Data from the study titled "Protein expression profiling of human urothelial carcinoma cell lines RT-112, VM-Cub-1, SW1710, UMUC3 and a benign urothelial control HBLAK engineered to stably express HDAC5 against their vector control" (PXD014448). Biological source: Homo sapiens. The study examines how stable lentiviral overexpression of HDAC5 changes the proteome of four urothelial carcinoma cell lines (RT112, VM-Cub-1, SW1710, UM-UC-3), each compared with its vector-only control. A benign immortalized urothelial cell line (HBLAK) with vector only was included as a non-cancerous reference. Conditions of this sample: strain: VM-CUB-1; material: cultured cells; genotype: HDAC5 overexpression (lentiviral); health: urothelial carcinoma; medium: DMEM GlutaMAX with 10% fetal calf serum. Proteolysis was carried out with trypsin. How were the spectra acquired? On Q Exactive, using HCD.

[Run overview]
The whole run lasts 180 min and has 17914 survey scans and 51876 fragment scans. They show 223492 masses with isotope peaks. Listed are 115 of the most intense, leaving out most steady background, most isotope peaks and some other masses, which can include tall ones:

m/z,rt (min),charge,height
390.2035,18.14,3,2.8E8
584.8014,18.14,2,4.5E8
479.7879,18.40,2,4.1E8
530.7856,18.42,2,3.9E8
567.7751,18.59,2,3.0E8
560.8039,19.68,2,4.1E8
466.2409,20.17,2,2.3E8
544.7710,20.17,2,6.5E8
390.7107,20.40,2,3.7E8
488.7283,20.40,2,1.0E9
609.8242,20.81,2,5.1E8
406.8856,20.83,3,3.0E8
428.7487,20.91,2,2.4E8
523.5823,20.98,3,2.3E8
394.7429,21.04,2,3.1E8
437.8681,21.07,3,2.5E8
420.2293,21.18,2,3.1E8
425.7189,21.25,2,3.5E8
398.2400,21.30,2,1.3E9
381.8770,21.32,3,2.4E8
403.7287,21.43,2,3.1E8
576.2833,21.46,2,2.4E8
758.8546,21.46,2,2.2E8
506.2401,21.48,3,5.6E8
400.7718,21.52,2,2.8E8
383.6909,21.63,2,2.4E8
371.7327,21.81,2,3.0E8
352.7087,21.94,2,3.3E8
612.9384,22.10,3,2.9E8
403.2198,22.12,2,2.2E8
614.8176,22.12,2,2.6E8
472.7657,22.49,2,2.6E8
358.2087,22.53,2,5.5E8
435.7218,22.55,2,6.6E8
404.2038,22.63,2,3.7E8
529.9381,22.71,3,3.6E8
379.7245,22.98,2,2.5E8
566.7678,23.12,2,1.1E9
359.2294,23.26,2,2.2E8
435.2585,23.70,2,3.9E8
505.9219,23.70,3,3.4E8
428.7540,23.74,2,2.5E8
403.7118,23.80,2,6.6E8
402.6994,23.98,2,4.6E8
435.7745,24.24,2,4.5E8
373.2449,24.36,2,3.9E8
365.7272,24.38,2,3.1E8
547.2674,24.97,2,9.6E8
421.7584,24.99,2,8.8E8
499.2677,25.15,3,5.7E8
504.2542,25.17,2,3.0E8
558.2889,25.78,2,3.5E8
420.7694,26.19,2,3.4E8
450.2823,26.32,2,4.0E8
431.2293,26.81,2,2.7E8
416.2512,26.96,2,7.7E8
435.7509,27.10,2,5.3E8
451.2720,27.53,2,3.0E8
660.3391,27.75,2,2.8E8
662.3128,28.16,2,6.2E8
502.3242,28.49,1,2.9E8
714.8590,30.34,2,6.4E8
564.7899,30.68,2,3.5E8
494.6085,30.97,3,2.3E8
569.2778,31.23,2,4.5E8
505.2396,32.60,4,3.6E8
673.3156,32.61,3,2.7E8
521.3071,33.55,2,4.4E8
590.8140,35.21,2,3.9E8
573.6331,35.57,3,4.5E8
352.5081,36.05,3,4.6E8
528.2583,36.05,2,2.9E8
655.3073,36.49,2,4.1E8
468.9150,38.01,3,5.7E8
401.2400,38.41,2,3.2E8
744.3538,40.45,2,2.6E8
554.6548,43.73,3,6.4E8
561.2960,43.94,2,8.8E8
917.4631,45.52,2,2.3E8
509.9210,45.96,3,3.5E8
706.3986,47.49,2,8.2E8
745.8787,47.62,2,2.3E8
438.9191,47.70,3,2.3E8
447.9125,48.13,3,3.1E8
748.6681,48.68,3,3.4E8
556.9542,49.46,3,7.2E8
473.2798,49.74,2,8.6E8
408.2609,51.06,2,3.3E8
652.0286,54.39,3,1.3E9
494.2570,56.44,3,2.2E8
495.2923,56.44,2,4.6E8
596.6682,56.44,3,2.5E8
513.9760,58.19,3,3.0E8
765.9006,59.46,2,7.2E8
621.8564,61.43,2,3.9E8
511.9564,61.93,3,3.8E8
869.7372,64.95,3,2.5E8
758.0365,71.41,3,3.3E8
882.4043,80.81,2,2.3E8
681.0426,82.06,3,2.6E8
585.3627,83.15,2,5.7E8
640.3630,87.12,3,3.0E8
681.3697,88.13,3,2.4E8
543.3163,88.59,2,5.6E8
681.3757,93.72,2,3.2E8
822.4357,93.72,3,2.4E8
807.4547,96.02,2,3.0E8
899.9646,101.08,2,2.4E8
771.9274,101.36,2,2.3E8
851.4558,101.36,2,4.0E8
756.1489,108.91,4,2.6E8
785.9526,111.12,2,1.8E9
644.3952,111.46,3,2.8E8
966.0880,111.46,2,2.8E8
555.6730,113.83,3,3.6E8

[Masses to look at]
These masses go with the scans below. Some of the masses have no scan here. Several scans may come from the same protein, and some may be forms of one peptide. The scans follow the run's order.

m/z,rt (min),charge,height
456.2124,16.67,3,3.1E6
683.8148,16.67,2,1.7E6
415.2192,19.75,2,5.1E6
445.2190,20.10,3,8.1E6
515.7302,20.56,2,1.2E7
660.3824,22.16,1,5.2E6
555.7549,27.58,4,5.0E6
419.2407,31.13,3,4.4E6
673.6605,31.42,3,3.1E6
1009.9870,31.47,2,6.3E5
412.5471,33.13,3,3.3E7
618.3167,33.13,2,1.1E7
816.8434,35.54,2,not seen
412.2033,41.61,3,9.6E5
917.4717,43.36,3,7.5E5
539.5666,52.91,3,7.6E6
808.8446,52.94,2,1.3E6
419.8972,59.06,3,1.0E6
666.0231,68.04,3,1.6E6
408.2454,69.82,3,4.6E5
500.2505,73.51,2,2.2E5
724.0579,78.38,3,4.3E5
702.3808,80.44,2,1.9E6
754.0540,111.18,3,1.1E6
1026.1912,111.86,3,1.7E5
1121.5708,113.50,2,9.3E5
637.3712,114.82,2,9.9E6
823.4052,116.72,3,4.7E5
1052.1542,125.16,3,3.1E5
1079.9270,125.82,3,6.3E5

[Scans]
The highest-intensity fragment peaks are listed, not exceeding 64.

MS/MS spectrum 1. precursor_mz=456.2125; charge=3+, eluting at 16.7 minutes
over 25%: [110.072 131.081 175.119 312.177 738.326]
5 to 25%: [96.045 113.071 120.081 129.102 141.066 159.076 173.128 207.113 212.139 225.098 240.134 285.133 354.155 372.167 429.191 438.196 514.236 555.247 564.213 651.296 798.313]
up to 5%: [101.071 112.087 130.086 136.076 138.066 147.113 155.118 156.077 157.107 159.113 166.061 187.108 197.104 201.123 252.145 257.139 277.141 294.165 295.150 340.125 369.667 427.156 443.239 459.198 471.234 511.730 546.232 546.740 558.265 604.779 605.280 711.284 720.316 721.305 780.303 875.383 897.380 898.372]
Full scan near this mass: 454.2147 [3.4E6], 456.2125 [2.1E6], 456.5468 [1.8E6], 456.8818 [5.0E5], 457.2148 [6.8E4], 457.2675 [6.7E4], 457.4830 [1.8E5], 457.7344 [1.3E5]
Marked peaks: y1 175.119, y2 312.177, y4 514.236, y5 651.296, y6 738.326, y6²⁺ 369.667, y7 875.383, y7²⁺ 438.196, y8²⁺ 511.730, y9²⁺ 555.247, y10²⁺ 604.779, b2 159.076, y1-H2O 157.107, y2-H2O 294.165, y2-NH3 295.150, y6-H2O 720.316, y6-NH3 721.305, y7-H2O²⁺ 429.191, b2-H2O 141.066, b3-H2O 240.134, a2 131.081, int VS-CO 159.113, int TV-CO 173.128, int VS 187.108, int HS-CO 197.104, int TV 201.123, int HS 225.098, int FH-CO 257.139, int FH 285.133, int HSD 340.125, int SFH-H2O 354.155, int SFH 372.167, int SHSD 427.156, int SFHS 459.198, int VSFH 471.234, imm(H) 110.072, imm(R-NH3) 112.087, imm(F) 120.081, y10²⁺ M+1 605.280
Likeliest peptide: GTVSFHSHSDHR, probability 99%
Protein: Cold shock domain-containing protein E1 (CSDE1, O75534)

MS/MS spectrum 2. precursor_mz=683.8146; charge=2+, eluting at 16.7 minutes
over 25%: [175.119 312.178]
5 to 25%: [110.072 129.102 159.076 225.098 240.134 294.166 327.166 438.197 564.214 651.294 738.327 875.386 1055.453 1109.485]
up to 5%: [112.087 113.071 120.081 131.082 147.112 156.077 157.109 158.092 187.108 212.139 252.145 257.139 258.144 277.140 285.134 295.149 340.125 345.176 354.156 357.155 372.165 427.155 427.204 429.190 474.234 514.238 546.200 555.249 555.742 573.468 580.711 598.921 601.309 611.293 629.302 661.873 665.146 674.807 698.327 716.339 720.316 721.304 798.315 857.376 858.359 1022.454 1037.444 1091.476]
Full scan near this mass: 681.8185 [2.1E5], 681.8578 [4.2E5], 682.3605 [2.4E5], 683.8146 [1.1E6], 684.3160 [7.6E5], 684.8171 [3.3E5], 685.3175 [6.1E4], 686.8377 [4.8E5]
The same neutral mass as scan 1, at another charge and at about the same time. Shared peaks include that scan's y1, y2, y4, y5, y6, y7, y7²⁺ and y9²⁺.
Marked peaks: y1 175.119, y2 312.178, y3 427.204, y4 514.238, y5 651.294, y6 738.327, y7 875.386, y7²⁺ 438.197, y8 1022.454, y9 1109.485, y9²⁺ 555.249, b2 159.076, b3 258.144, b4 345.176, b6 629.302, b7 716.339, b10 1055.453, y1-H2O 157.109, y1-NH3 158.092, y2-H2O 294.166, y2-NH3 295.149, y6-H2O 720.316, y6-NH3 721.304, y7-H2O 857.376, y7-NH3 858.359, y7-H2O²⁺ 429.190, y9-H2O 1091.476, b3-H2O 240.134, b4-H2O 327.166, b5-H2O 474.234, b6-H2O 611.293, b7-H2O 698.327, b10-H2O 1037.444, a2 131.082, a6 601.309, precursor-H2O²⁺ 674.807, int VS 187.108, int HS 225.098, int FH-CO 257.139, int FH 285.134, int HSD 340.125, int SFH-H2O 354.156, int SFH 372.165, int SHSD 427.155, imm(H) 110.072, imm(R-NH3) 112.087, imm(F) 120.081
Likeliest peptide: GTVSFHSHSDHR, probability 99%
Protein: Cold shock domain-containing protein E1 (CSDE1, O75534)

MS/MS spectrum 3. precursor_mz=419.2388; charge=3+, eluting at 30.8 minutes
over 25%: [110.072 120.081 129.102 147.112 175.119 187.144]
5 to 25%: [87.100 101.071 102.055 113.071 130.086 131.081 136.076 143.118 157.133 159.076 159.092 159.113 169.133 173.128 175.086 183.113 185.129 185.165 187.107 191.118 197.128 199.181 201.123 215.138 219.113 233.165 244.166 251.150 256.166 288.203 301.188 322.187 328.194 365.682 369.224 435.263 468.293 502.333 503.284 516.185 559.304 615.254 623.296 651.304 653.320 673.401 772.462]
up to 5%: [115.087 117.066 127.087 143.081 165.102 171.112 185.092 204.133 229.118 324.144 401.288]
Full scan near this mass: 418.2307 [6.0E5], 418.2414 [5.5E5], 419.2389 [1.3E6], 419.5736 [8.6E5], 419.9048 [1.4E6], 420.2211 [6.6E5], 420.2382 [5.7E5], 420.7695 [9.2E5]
Marked peaks: y1 175.119, y2 288.203, y5 673.401, y6 772.462, y7²⁺ 435.263, b2 159.076, y5-H2O²⁺ 328.194, a2 131.081, a3 244.166, imm(E) 102.055
Likeliest peptide: GTLDPVEK[Carbamidomethyl]ALR, probability 60% / GTLDPVE[Carbamidomethyl]KALR, probability 10%
Same sequence; the site is what is uncertain.
Protein: Heat shock cognate 71 kDa protein (HSPA8, P11142), if the peptide is right

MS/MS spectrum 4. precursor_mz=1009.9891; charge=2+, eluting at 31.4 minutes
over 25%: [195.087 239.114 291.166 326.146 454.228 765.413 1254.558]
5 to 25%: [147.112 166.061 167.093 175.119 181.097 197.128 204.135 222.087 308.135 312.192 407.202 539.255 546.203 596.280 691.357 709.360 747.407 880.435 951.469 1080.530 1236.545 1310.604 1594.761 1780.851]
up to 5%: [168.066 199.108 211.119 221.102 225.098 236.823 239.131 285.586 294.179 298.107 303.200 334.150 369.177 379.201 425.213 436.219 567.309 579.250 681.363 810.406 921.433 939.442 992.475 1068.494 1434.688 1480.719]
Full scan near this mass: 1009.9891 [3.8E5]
Marked peaks: y1 147.112, y2 204.135, y3 291.166, y4 454.228, y5 567.309, y7 765.413, y8 880.435, y9 951.469, y10 1080.530, y12 1310.604, y14 1480.719, y15 1594.761, y17 1780.851, b2 239.114, b3 326.146, b4 425.213, b5 539.255, b6 596.280, b7 709.360, b8 810.406, b9 939.442, b10 1068.494, b12 1254.558, y4-H2O 436.219, y7-H2O 747.407, b2-H2O 221.102, b3-H2O 308.135, b4-H2O 407.202, b6-NH3 579.250, b7-H2O 691.357, b9-H2O 921.433, b12-H2O 1236.545, a2 211.119, a7 681.363, int PT-H2O 181.097, int PT 199.108, int HS 225.098, int PTI-H2O 294.179, int PTI 312.192
Likeliest peptide: THSVNGITEEADPTIYSGK, probability 99%
Protein: Cold shock domain-containing protein E1 (CSDE1, O75534)

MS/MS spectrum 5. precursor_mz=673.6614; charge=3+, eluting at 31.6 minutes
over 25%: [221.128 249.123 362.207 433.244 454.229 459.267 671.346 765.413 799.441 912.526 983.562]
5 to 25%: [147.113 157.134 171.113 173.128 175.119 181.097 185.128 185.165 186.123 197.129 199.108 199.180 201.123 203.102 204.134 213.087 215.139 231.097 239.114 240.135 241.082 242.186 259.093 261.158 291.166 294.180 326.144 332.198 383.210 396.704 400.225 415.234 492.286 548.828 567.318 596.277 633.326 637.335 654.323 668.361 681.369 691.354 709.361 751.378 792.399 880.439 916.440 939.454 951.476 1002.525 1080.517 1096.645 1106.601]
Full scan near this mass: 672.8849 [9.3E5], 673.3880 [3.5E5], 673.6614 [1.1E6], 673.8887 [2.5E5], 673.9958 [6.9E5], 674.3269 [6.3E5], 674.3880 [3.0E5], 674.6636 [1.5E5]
Same neutral mass as scan 4, at another charge and at about the same time. Recurring here: scan 4's y2, y3, y4, y5, y7, y8, y9 and y10.
Marked peaks: y1 147.113, y2 204.134, y3 291.166, y4 454.229, y5 567.318, y6 668.361, y7 765.413, y7²⁺ 383.210, y8 880.439, y9 951.476, y10 1080.517, b2 239.114, b3 326.144, b6 596.277, b7 709.361, b9 939.454, y2-H2O 186.123, b7-H2O 691.354, b8-H2O 792.399, b8-H2O²⁺ 396.704, a7 681.369
Likeliest peptide: THSVNGITEEADPTIYSGK, probability 99%
Protein: Cold shock domain-containing protein E1 (CSDE1, O75534)

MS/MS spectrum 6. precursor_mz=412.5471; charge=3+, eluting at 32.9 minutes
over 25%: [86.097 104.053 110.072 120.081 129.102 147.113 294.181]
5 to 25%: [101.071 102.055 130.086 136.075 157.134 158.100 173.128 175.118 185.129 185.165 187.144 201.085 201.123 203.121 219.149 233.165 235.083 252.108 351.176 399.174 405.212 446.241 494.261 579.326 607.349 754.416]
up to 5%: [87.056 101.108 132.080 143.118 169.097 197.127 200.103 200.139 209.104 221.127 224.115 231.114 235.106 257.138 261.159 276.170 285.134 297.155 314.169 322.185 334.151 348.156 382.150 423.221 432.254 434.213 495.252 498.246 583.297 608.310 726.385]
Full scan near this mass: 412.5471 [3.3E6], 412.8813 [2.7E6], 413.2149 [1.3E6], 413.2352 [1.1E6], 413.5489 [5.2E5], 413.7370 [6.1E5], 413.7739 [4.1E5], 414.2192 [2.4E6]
Marked peaks: y1 147.113, y2 294.181, y3 423.221, y4 494.261, y5 607.349, y6 754.416, y7²⁺ 446.241, b2 231.114, y1-H2O 129.102, y1-NH3 130.086, y2-H2O 276.170, y3-H2O 405.212, a2 203.121, int IA-CO 157.134, int IA 185.129, int AE 201.085, int NH-CO 224.115, int FI-CO 233.165, int NH 252.108, int HF-CO 257.138, int FI 261.159, int HF 285.134, int IAE 314.169, int AEF 348.156, int VNH 351.176, int NHF 399.174, int VNHF 498.246, imm(L/I) 86.097, imm(N) 87.056, imm(K) 101.108, imm(E) 102.055, imm(M) 104.053, imm(H) 110.072, imm(F) 120.081
Likeliest peptide: MVNHFIAEFK, probability 99%
Protein: Heat shock cognate 71 kDa protein (HSPA8, P11142)

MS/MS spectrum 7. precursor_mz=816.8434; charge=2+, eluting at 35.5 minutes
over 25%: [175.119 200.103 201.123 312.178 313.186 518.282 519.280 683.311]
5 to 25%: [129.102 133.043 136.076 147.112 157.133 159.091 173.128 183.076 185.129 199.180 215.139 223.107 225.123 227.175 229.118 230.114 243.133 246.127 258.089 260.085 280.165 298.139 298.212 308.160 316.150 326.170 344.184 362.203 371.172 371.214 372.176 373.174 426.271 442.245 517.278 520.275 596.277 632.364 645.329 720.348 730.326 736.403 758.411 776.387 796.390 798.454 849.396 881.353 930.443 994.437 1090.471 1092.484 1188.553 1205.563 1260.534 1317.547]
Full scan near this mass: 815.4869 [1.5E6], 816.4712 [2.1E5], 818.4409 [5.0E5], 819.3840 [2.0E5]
Marked peaks: y1 175.119, y2 312.178, y7 881.353, y8 994.437, b2 229.118, b3 316.150, y6-CH4SO 730.326, y8-CH4SO 930.443, y9-CH4SO 1090.471, b3-H2O 298.139, a2 201.123, imm(C(cam)) 133.043, imm(Y) 136.076
Likeliest peptide: DLSYC[Carbamidomethyl]LSGM[Oxidation]YDHR, probability 99%
Protein: Heterogeneous nuclear ribonucleoprotein F (HNRNPF, P52597)

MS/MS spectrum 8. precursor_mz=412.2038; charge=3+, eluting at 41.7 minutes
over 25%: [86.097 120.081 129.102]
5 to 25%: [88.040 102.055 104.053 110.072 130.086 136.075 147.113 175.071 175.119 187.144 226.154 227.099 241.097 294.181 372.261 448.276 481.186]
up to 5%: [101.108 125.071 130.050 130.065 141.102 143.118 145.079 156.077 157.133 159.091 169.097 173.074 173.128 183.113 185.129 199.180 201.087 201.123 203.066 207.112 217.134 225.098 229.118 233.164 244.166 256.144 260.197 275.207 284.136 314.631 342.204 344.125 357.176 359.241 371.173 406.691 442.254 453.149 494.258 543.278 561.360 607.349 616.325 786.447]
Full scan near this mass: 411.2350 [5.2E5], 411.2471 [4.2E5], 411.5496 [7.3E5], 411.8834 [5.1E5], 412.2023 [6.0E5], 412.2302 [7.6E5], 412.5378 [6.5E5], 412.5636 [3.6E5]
Compared with scan 6, this peptide measures about 1.03 Da lighter. Shared peaks include that scan's y1, y2, y4 and y5.
Marked peaks: y1 147.113, y2 294.181, y4 494.258, y5 607.349, b3 344.125, b4 481.186, b4²⁺ 241.097, b5²⁺ 314.631, b6²⁺ 371.173, b7²⁺ 406.691, y1-H2O 129.102, y1-NH3 130.086, b2-CH4SO 183.113, int IA-CO 157.133, int IA 185.129, int AE 201.087, imm(L/I) 86.097, imm(K) 101.108, imm(E) 102.055, imm(M) 104.053, imm(H) 110.072, imm(F) 120.081
Likeliest peptide: M[Oxidation]VN[Ammonia-loss]HFIAEFK, probability 65%
Protein: Heat shock cognate 71 kDa protein (HSPA8, P11142), if the peptide is right

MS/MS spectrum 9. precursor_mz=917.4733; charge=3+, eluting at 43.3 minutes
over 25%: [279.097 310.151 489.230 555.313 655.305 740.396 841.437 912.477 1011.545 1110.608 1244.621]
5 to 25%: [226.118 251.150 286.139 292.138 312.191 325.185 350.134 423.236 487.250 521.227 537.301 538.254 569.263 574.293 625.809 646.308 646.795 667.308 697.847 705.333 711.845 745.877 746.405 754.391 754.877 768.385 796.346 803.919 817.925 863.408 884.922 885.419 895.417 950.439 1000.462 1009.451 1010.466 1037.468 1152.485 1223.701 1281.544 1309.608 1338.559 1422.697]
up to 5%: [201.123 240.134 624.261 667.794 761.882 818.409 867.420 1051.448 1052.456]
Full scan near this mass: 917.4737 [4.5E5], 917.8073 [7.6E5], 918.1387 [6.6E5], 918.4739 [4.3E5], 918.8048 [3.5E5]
Marked peaks: none made
Likeliest peptide: unassigned

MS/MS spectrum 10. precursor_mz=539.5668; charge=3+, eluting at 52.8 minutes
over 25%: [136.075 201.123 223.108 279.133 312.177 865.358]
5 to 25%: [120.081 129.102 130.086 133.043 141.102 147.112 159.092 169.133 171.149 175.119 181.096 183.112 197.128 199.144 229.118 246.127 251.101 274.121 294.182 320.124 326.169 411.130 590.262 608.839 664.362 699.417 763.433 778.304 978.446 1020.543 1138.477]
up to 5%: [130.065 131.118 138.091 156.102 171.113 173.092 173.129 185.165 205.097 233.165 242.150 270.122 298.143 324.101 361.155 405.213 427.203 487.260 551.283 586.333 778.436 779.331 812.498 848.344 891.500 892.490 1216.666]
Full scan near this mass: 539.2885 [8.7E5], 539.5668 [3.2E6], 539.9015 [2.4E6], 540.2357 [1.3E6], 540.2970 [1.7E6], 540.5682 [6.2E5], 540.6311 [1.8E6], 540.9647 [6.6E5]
Relative to scan 7, this peptide measures about 15.99 Da lighter. The peaks in common include scan 7's b2, y1 and y2. Shifted by that mass: scan 7's y7 to 865.358, y8 to 978.446.
Marked peaks: y1 175.119, y2 312.177, y3 427.203, y4 590.262, y5²⁺ 361.155, y7 865.358, y8 978.446, y9 1138.477, b2 229.118, y3-H2O²⁺ 205.097, y7-NH3 848.344, b3-H2O 298.143, a2 201.123, int SY-CO 223.108, int C[Carbamidomethyl]L-CO 246.127, int SY 251.101, int C[Carbamidomethyl]L 274.121, int YC[Carbamidomethyl] 324.101, int SYC[Carbamidomethyl] 411.130, imm(C(cam)) 133.043, imm(Y) 136.075
Likeliest peptide: DLSYC[Carbamidomethyl]LSGMYDHR, probability 99%
Protein: Heterogeneous nuclear ribonucleoprotein F (HNRNPF, P52597)

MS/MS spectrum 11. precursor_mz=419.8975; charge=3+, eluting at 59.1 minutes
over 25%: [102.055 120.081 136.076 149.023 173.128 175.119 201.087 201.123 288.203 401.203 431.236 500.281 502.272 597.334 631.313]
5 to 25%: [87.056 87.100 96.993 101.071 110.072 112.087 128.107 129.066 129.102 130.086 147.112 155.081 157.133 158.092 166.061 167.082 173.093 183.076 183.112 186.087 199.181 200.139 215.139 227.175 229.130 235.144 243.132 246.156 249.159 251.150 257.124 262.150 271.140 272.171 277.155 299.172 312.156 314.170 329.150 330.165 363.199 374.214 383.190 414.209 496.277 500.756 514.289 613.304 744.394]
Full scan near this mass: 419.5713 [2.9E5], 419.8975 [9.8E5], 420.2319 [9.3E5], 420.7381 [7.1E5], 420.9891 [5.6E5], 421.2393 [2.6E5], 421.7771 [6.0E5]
Marked peaks: y1 175.119, y2 246.156, y3 374.214, y4 431.236, y5 502.272, y6 631.313, y7 744.394, b2 201.123, b3 330.165, b4 401.203, b5 514.289, y1-NH3 158.092, y2-NH3 229.130, y4-NH3 414.209, y6-H2O 613.304, b2-H2O 183.112, b3-H2O 312.156, b4-H2O 383.190, b5-H2O 496.277, a2 173.128, int AG 129.066, int EA-CO 173.093, int EA-H2O 183.076, int GQ 186.087, int LL-CO 199.181, int EA 201.087, int IE-CO 215.139, int LL 227.175, int IE 243.132, int AGQ 257.124, int IEA 314.170, imm(Q) 101.071, imm(E) 102.055, imm(R-NH3) 112.087
Likeliest peptide: SIEALLEAGQAR, probability 99%
Protein: Ribosome-binding protein 1 (RRBP1, Q9P2E9)

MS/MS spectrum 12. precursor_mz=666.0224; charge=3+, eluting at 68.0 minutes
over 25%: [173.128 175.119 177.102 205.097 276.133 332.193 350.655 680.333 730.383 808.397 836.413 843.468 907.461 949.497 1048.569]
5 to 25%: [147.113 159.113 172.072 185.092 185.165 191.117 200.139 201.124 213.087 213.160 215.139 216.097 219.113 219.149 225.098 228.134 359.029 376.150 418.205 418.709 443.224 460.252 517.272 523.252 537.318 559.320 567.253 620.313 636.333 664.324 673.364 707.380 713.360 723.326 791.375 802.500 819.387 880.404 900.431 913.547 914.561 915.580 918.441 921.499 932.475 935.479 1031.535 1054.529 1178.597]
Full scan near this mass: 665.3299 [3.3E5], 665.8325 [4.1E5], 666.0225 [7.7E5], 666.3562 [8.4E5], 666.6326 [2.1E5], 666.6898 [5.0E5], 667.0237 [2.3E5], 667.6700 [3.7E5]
Marked peaks: y1 147.113, y3 332.193, y4 460.252, y5 559.320, y6 673.364, y7 730.383, y8 843.468, b9 1054.529, y2-H2O 200.139, y2-NH3 201.124, y4-NH3 443.224, y7-NH3 713.360
Likeliest peptide: [Carbamidomethyl]-LPDMLNAEIVLGNVQNAK, probability 30%
Protein: U5 small nuclear ribonucleoprotein 200 kDa helicase (SNRNP200, O75643), if the peptide is right

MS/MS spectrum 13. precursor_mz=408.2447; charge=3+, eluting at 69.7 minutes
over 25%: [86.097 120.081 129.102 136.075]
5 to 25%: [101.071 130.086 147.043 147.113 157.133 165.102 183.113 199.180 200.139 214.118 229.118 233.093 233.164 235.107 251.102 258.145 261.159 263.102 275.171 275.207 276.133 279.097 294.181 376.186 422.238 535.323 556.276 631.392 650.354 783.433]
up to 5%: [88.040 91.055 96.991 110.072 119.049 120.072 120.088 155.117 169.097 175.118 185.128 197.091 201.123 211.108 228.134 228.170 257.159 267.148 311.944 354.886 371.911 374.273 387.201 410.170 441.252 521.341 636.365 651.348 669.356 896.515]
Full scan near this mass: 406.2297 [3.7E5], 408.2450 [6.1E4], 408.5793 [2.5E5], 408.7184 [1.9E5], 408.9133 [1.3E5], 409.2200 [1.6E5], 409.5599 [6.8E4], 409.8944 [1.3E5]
Marked peaks: y1 147.113, y2 275.207, y3 374.273, y4 521.341, y5 636.365, y6 783.433, y7 896.515, b2 214.118, y1-H2O 129.102, y1-NH3 130.086, b2-NH3 197.091, int LFD 376.186, int FDF 410.170, imm(L/I) 86.097, imm(D) 88.040, imm(F) 120.081
Likeliest peptide: VNILFDFVKK, probability 99%
Protein: Eukaryotic translation initiation factor 5 (EIF5, P55010)

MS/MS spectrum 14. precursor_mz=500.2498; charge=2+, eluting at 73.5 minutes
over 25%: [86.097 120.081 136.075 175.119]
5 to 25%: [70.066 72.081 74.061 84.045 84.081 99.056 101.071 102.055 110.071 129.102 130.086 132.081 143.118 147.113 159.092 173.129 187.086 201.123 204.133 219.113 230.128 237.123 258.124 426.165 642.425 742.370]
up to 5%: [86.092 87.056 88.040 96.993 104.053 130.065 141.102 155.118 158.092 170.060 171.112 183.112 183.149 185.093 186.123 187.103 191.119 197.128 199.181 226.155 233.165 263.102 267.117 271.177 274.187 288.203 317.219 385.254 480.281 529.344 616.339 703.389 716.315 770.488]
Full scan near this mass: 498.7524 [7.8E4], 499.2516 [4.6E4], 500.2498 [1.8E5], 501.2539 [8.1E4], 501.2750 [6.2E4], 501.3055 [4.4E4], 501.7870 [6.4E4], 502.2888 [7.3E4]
Marked peaks: y1 147.113, y2 204.133, y3 317.219, y4 480.281, y6 742.370, b2 258.124, y1-H2O 129.102, y1-NH3 130.086, y2-H2O 186.123, a2 230.128, int LG-CO 143.118, int LG 171.112, int FD 263.102, int FDY 426.165, imm(K-NH3) 84.081, imm(L/I) 86.097, imm(D) 88.040, imm(F) 120.081, imm(Y) 136.075, imm(W) 159.092
Likeliest peptide: AWFDYLGK, probability 98%
Protein: Polypeptide N-acetylgalactosaminyltransferase 14 (GALNT14, Q96FL9)

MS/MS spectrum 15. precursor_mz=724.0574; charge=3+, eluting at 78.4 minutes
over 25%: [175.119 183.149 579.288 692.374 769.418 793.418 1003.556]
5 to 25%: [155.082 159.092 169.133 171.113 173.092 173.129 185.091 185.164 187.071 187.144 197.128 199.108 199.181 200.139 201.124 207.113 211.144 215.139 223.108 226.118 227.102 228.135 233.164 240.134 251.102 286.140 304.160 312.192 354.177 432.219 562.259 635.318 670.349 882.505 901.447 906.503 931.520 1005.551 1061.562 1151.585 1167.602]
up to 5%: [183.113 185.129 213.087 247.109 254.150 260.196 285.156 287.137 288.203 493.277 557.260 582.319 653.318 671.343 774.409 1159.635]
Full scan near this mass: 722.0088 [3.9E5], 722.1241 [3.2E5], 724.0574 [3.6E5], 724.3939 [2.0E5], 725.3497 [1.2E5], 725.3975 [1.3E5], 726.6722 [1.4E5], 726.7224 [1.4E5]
Marked peaks: y1 175.119, y2 304.160, y3 432.219, y4 579.288, y5 692.374, y6 793.418, y7 906.503, y8 1003.556, b6 670.349, b7 769.418, b8 882.505, b11 1167.602, y2-NH3 287.137, y4-NH3 562.259, y8-H2O²⁺ 493.277, b6-NH3 653.318, int PI-CO 183.149, int IT-CO 187.144, int IT-H2O 197.128, int IN-CO 200.139, int PI 211.144, int IT 215.139, int IN 228.135, int ING 285.156, int PIT 312.192
Likeliest peptide: [Carbamidomethyl]-AENGKLVINGNPITIFQER, probability 70%
Protein: Glyceraldehyde-3-phosphate dehydrogenase (GAPDH, P04406), if the peptide is right

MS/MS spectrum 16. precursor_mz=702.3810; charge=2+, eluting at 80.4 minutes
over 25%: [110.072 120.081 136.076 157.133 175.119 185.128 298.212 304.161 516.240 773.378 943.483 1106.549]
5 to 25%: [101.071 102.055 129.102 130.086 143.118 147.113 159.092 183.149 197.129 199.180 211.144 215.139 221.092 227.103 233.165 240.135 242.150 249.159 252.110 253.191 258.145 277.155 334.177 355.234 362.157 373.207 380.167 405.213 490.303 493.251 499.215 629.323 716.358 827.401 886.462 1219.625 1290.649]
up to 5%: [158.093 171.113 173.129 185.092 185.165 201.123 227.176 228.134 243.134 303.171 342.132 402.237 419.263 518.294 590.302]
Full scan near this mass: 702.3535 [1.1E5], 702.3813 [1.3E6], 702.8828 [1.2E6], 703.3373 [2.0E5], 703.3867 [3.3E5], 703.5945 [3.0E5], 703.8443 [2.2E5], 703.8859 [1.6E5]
Marked peaks: y1 175.119, y2 304.161, y4 516.240, y5 629.323, y6 716.358, y7 773.378, y8 886.462, y9 943.483, y10 1106.549, y11 1219.625, b2 185.128, b3 298.212, b5 518.294, y1-NH3 158.093, y4-NH3 499.215, a2 157.133, a5 490.303, int GL-CO 143.118, int GL 171.113, int SI-CO 173.129, int IP-CO 183.149, int SI 201.123, int IP 211.144, int YG 221.092, int GLG 228.134, int LGS-H2O 240.135, int LY-CO 249.159, int LGS 258.145, int LY 277.155, int LYG 334.177, int PDE 342.132, int ALYG 405.213, imm(E) 102.055, imm(Y) 136.076
Likeliest peptide: IALYGLGSIPDER, probability 99%
Protein: Double-strand break repair protein MRE11 (MRE11, P49959)

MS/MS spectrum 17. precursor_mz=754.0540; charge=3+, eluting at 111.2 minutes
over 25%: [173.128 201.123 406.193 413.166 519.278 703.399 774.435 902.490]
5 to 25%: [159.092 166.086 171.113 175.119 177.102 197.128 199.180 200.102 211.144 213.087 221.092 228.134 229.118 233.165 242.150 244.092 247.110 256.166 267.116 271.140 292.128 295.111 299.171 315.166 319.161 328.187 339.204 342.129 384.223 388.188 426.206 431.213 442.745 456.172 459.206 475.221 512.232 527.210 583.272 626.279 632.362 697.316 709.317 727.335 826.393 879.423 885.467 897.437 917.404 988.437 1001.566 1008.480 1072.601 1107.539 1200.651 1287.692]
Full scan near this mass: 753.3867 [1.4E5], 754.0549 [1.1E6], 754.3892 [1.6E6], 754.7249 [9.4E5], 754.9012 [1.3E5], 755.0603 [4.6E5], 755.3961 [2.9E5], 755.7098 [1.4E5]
Marked peaks: y3 319.161, y4 406.193, y5 519.278, y6 632.362, y7 703.399, y8 774.435, y9 902.490, y10 1001.566, y11 1072.601, y13 1200.651, b2 201.123, b3 315.166, b8 826.393, b9 897.437, y9-NH3 885.467, y9-H2O²⁺ 442.745, b7-H2O 709.317, b9-H2O 879.423, a2 173.128, int AV 171.113, int QA 200.102, int PD 213.087, int YG 221.092, int IN 228.134, int AVA 242.150, int AAI 256.166, int QAA 271.140, int AYG 292.128, int AVQ 299.171, int PDE 342.129, int QAAI 384.223, int PDEA 413.166, int NPDE 456.172, int PDEAV 512.232, int PDEAVA 583.272
Likeliest peptide: SINPDEAVAYGAAVQAAILSGDK, probability 99%
Protein: Heat shock cognate 71 kDa protein (HSPA8, P11142)

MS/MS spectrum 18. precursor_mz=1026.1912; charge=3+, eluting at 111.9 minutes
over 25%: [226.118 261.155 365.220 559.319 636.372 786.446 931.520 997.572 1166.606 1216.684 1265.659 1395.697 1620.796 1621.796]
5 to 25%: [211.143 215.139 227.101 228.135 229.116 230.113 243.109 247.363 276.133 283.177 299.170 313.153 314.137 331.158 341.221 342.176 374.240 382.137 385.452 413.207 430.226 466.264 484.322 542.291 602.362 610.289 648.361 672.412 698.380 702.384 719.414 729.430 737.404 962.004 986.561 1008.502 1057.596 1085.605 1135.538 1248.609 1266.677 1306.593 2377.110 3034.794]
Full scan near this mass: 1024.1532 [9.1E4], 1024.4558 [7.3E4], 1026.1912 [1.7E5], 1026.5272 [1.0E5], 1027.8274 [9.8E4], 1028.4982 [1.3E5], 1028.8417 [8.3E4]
Marked peaks: y4 484.322, y6 672.412, y7 729.430, y7²⁺ 365.220, y9 931.520, y9²⁺ 466.264, y11 1216.684, b3 243.109, b4 342.176
Likeliest peptide: GQGVIEENEVYSNTLAGVWVTTGSTPVLR, probability 90%
Protein: F-box only protein 11 (FBXO11, Q86XK2)

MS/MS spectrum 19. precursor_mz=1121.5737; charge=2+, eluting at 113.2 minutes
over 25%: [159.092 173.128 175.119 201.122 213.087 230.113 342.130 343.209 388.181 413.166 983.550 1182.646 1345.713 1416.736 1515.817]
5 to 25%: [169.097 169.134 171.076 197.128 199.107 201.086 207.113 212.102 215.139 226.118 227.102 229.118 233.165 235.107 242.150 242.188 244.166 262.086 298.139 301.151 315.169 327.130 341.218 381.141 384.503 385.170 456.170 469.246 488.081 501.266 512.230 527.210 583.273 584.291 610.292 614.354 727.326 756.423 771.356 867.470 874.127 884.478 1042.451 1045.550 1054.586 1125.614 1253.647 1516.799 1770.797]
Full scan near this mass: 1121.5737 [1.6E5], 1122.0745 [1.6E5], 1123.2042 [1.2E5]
Compared with scan 17, this peptide measures about 18.01 Da lighter. Recurring here: that scan's b2 and b3. Moved by the same mass: scan 17's y3 to 301.151, y4 to 388.181, y5 to 501.266, y6 to 614.354, y8 to 756.423.
Marked peaks: y3 301.151, y4 388.181, y5 501.266, y6 614.354, y8 756.423, y9 884.478, y10 983.550, y11 1054.586, y12 1125.614, y13 1182.646, y14 1345.713, y15 1416.736, y16 1515.817, b2 201.122, b3 315.169, b7 727.326, y2-H2O 226.118, y2-NH3 227.102, y9-NH3 867.470, b3-NH3 298.139, a2 173.128, int EA 201.086, int AY-CO 207.113, int NP 212.102, int PD 213.087, int AY 235.107, int AVA 242.150, int NPD 327.130, int PDE 342.130, int PDEA 413.166, int NPDE 456.170, int PDEAV 512.230, int PDEAVA 583.273
Likeliest peptide: SINPDEAVAYGAAVQAAILSGD[Dehydrated]K, probability 85%
Protein: Heat shock cognate 71 kDa protein (HSPA8, P11142)

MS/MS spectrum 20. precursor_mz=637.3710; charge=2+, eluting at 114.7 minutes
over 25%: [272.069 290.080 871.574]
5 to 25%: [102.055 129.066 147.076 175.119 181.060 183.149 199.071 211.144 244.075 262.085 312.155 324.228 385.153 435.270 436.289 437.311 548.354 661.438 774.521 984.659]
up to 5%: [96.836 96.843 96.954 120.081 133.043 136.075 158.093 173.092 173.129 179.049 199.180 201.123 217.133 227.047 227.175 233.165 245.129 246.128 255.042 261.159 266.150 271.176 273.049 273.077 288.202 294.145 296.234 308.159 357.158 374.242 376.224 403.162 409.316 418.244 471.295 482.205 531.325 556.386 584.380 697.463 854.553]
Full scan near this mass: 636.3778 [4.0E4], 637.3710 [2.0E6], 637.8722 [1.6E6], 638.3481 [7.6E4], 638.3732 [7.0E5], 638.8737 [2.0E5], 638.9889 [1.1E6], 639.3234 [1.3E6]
Marked peaks: y1 175.119, y2 288.202, y3 435.270, y4 548.354, y5 661.438, y6 774.521, y7 871.574, y7²⁺ 436.289, y8 984.659, b2 290.080, b3 403.162, y1-NH3 158.093, y2-NH3 271.176, y3-NH3 418.244, y4-NH3 531.325, y7-NH3 854.553, b2-H2O 272.069, b3-H2O 385.153, b4-H2O 482.205, a1 102.055, a2 262.085, int LP-CO 183.149, int LI-CO 199.180, int LP 211.144, int LI 227.175, int IF-CO 233.165, int IF 261.159, int LPL 324.228, int IIF 374.242, int LPLI 437.311, int PLIIF 584.380, int PLIIFL 697.463, imm(F) 120.081, imm(C(cam)) 133.043
Likeliest peptide: EC[Carbamidomethyl]LPLIIFLR, probability 99%
Protein: Small ribosomal subunit protein eS4, X isoform (RPS4X, P62701)

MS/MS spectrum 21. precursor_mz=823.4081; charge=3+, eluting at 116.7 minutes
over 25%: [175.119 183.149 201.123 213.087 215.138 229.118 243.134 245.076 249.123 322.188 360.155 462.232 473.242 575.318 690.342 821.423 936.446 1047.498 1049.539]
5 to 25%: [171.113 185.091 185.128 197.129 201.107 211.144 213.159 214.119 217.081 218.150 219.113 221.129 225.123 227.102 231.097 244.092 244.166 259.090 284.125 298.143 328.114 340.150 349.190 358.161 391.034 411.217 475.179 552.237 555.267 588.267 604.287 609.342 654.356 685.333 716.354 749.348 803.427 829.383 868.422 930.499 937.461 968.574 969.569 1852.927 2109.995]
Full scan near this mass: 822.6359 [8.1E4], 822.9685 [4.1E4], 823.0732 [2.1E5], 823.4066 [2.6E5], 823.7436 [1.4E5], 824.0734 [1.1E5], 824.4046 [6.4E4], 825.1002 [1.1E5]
Marked peaks: none made
Likeliest peptide: no reliable match

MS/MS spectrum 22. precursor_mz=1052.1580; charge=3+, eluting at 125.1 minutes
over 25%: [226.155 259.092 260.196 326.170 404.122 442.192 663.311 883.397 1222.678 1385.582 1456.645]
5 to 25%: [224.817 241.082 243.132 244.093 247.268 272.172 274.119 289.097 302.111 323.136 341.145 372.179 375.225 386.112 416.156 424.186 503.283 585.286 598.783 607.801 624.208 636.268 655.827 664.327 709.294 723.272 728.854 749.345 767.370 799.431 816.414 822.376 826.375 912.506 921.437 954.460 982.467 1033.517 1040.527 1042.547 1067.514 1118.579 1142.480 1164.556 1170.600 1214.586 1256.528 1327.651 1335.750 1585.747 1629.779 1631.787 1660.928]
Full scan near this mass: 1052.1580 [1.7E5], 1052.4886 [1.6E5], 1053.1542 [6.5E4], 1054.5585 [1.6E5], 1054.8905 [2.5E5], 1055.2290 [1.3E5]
Marked peaks: y2 260.196, y3 375.225, y5 503.283, y6 663.311, y7 826.375, y8 883.397, y9 982.467, y10 1142.480, y11 1256.528, y12 1385.582, b2 302.111, b3 416.156, b9 1067.514, b10 1214.586, b10²⁺ 607.801, b11 1327.651, b11²⁺ 664.327, b12²⁺ 728.854, b13 1585.747, b10-H2O²⁺ 598.783, b11-NH3²⁺ 655.827, a2 274.119, int PK 226.155, int EE-H2O 241.082, int LE 243.132, int EN 244.093, int EE 259.092, int C[Carbamidomethyl]GA 289.097, int PLD 326.170, int ENC[Carbamidomethyl]-H2O 386.112, int ENC[Carbamidomethyl] 404.122
Likeliest peptide: DWNPKPLDTFLEELAENC[Carbamidomethyl]VGYC[Carbamidomethyl]GADIK, probability 99%
Protein: ATPase family AAA domain-containing protein 2 (ATAD2, Q6PL18)

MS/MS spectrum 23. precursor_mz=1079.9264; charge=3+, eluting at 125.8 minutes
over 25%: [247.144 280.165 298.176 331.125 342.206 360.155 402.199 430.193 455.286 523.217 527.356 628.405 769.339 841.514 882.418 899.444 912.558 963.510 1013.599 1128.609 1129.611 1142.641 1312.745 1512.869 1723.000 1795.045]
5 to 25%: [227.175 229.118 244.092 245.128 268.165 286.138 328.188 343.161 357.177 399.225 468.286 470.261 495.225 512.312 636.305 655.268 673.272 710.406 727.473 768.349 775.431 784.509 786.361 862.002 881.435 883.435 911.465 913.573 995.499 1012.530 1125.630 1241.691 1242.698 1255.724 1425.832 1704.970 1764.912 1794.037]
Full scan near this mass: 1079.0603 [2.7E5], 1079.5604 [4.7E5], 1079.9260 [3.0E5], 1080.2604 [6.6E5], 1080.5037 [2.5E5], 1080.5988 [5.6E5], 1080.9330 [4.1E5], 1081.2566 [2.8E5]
Marked peaks: none made
Likeliest peptide: no reliable match

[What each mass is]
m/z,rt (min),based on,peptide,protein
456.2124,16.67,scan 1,GTVSFHSHSDHR,CSDE1
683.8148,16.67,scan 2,GTVSFHSHSDHR,CSDE1
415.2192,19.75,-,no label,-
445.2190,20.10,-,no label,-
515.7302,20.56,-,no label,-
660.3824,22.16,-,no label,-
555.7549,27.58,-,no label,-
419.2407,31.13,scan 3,GTLDPVEK[Carbamidomethyl]ALR (uncertain),"HSPA8, if the peptide is right"
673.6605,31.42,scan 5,THSVNGITEEADPTIYSGK,CSDE1
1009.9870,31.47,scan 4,THSVNGITEEADPTIYSGK,CSDE1
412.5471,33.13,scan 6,MVNHFIAEFK,HSPA8
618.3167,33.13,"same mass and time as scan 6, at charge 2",MVNHFIAEFK,HSPA8
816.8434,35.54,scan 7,DLSYC[Carbamidomethyl]LSGM[Oxidation]YDHR,HNRNPF
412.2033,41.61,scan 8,M[Oxidation]VN[Ammonia-loss]HFIAEFK (uncertain),"HSPA8, if the peptide is right"
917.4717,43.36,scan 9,no label,-
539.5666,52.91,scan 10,DLSYC[Carbamidomethyl]LSGMYDHR,HNRNPF
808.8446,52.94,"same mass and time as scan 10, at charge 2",DLSYC[Carbamidomethyl]LSGMYDHR,HNRNPF
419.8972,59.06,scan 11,SIEALLEAGQAR,RRBP1
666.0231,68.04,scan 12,[Carbamidomethyl]-LPDMLNAEIVLGNVQNAK (only a guess),"SNRNP200, if the peptide is right"
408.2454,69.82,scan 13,VNILFDFVKK,EIF5
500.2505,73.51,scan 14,AWFDYLGK,GALNT14
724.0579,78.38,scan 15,[Carbamidomethyl]-AENGKLVINGNPITIFQER (uncertain),"GAPDH, if the peptide is right"
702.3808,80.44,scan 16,IALYGLGSIPDER,MRE11
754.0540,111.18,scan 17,SINPDEAVAYGAAVQAAILSGDK,HSPA8
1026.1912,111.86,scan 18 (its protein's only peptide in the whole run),GQGVIEENEVYSNTLAGVWVTTGSTPVLR,FBXO11 (rests on one peptide)
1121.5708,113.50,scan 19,SINPDEAVAYGAAVQAAILSGD[Dehydrated]K,HSPA8
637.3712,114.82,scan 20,EC[Carbamidomethyl]LPLIIFLR,RPS4X
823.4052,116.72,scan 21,no label,-
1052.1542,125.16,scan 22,DWNPKPLDTFLEELAENC[Carbamidomethyl]VGYC[Carbamidomethyl]GADIK,ATAD2
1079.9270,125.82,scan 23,no label,-

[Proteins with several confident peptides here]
- Scans 1, 2, 4 and 5: 2 peptides of Cold shock domain-containing protein E1 (CSDE1, O75534). These scans cover residues 416-427 and 582-600 of its 798 residues.
- Scans 6, 17 and 19: 2 peptides of Heat shock cognate 71 kDa protein (HSPA8, P11142). These scans cover residues 237-246 and 362-384 of its 646 residues. Scans 3 and 8 may belong here too.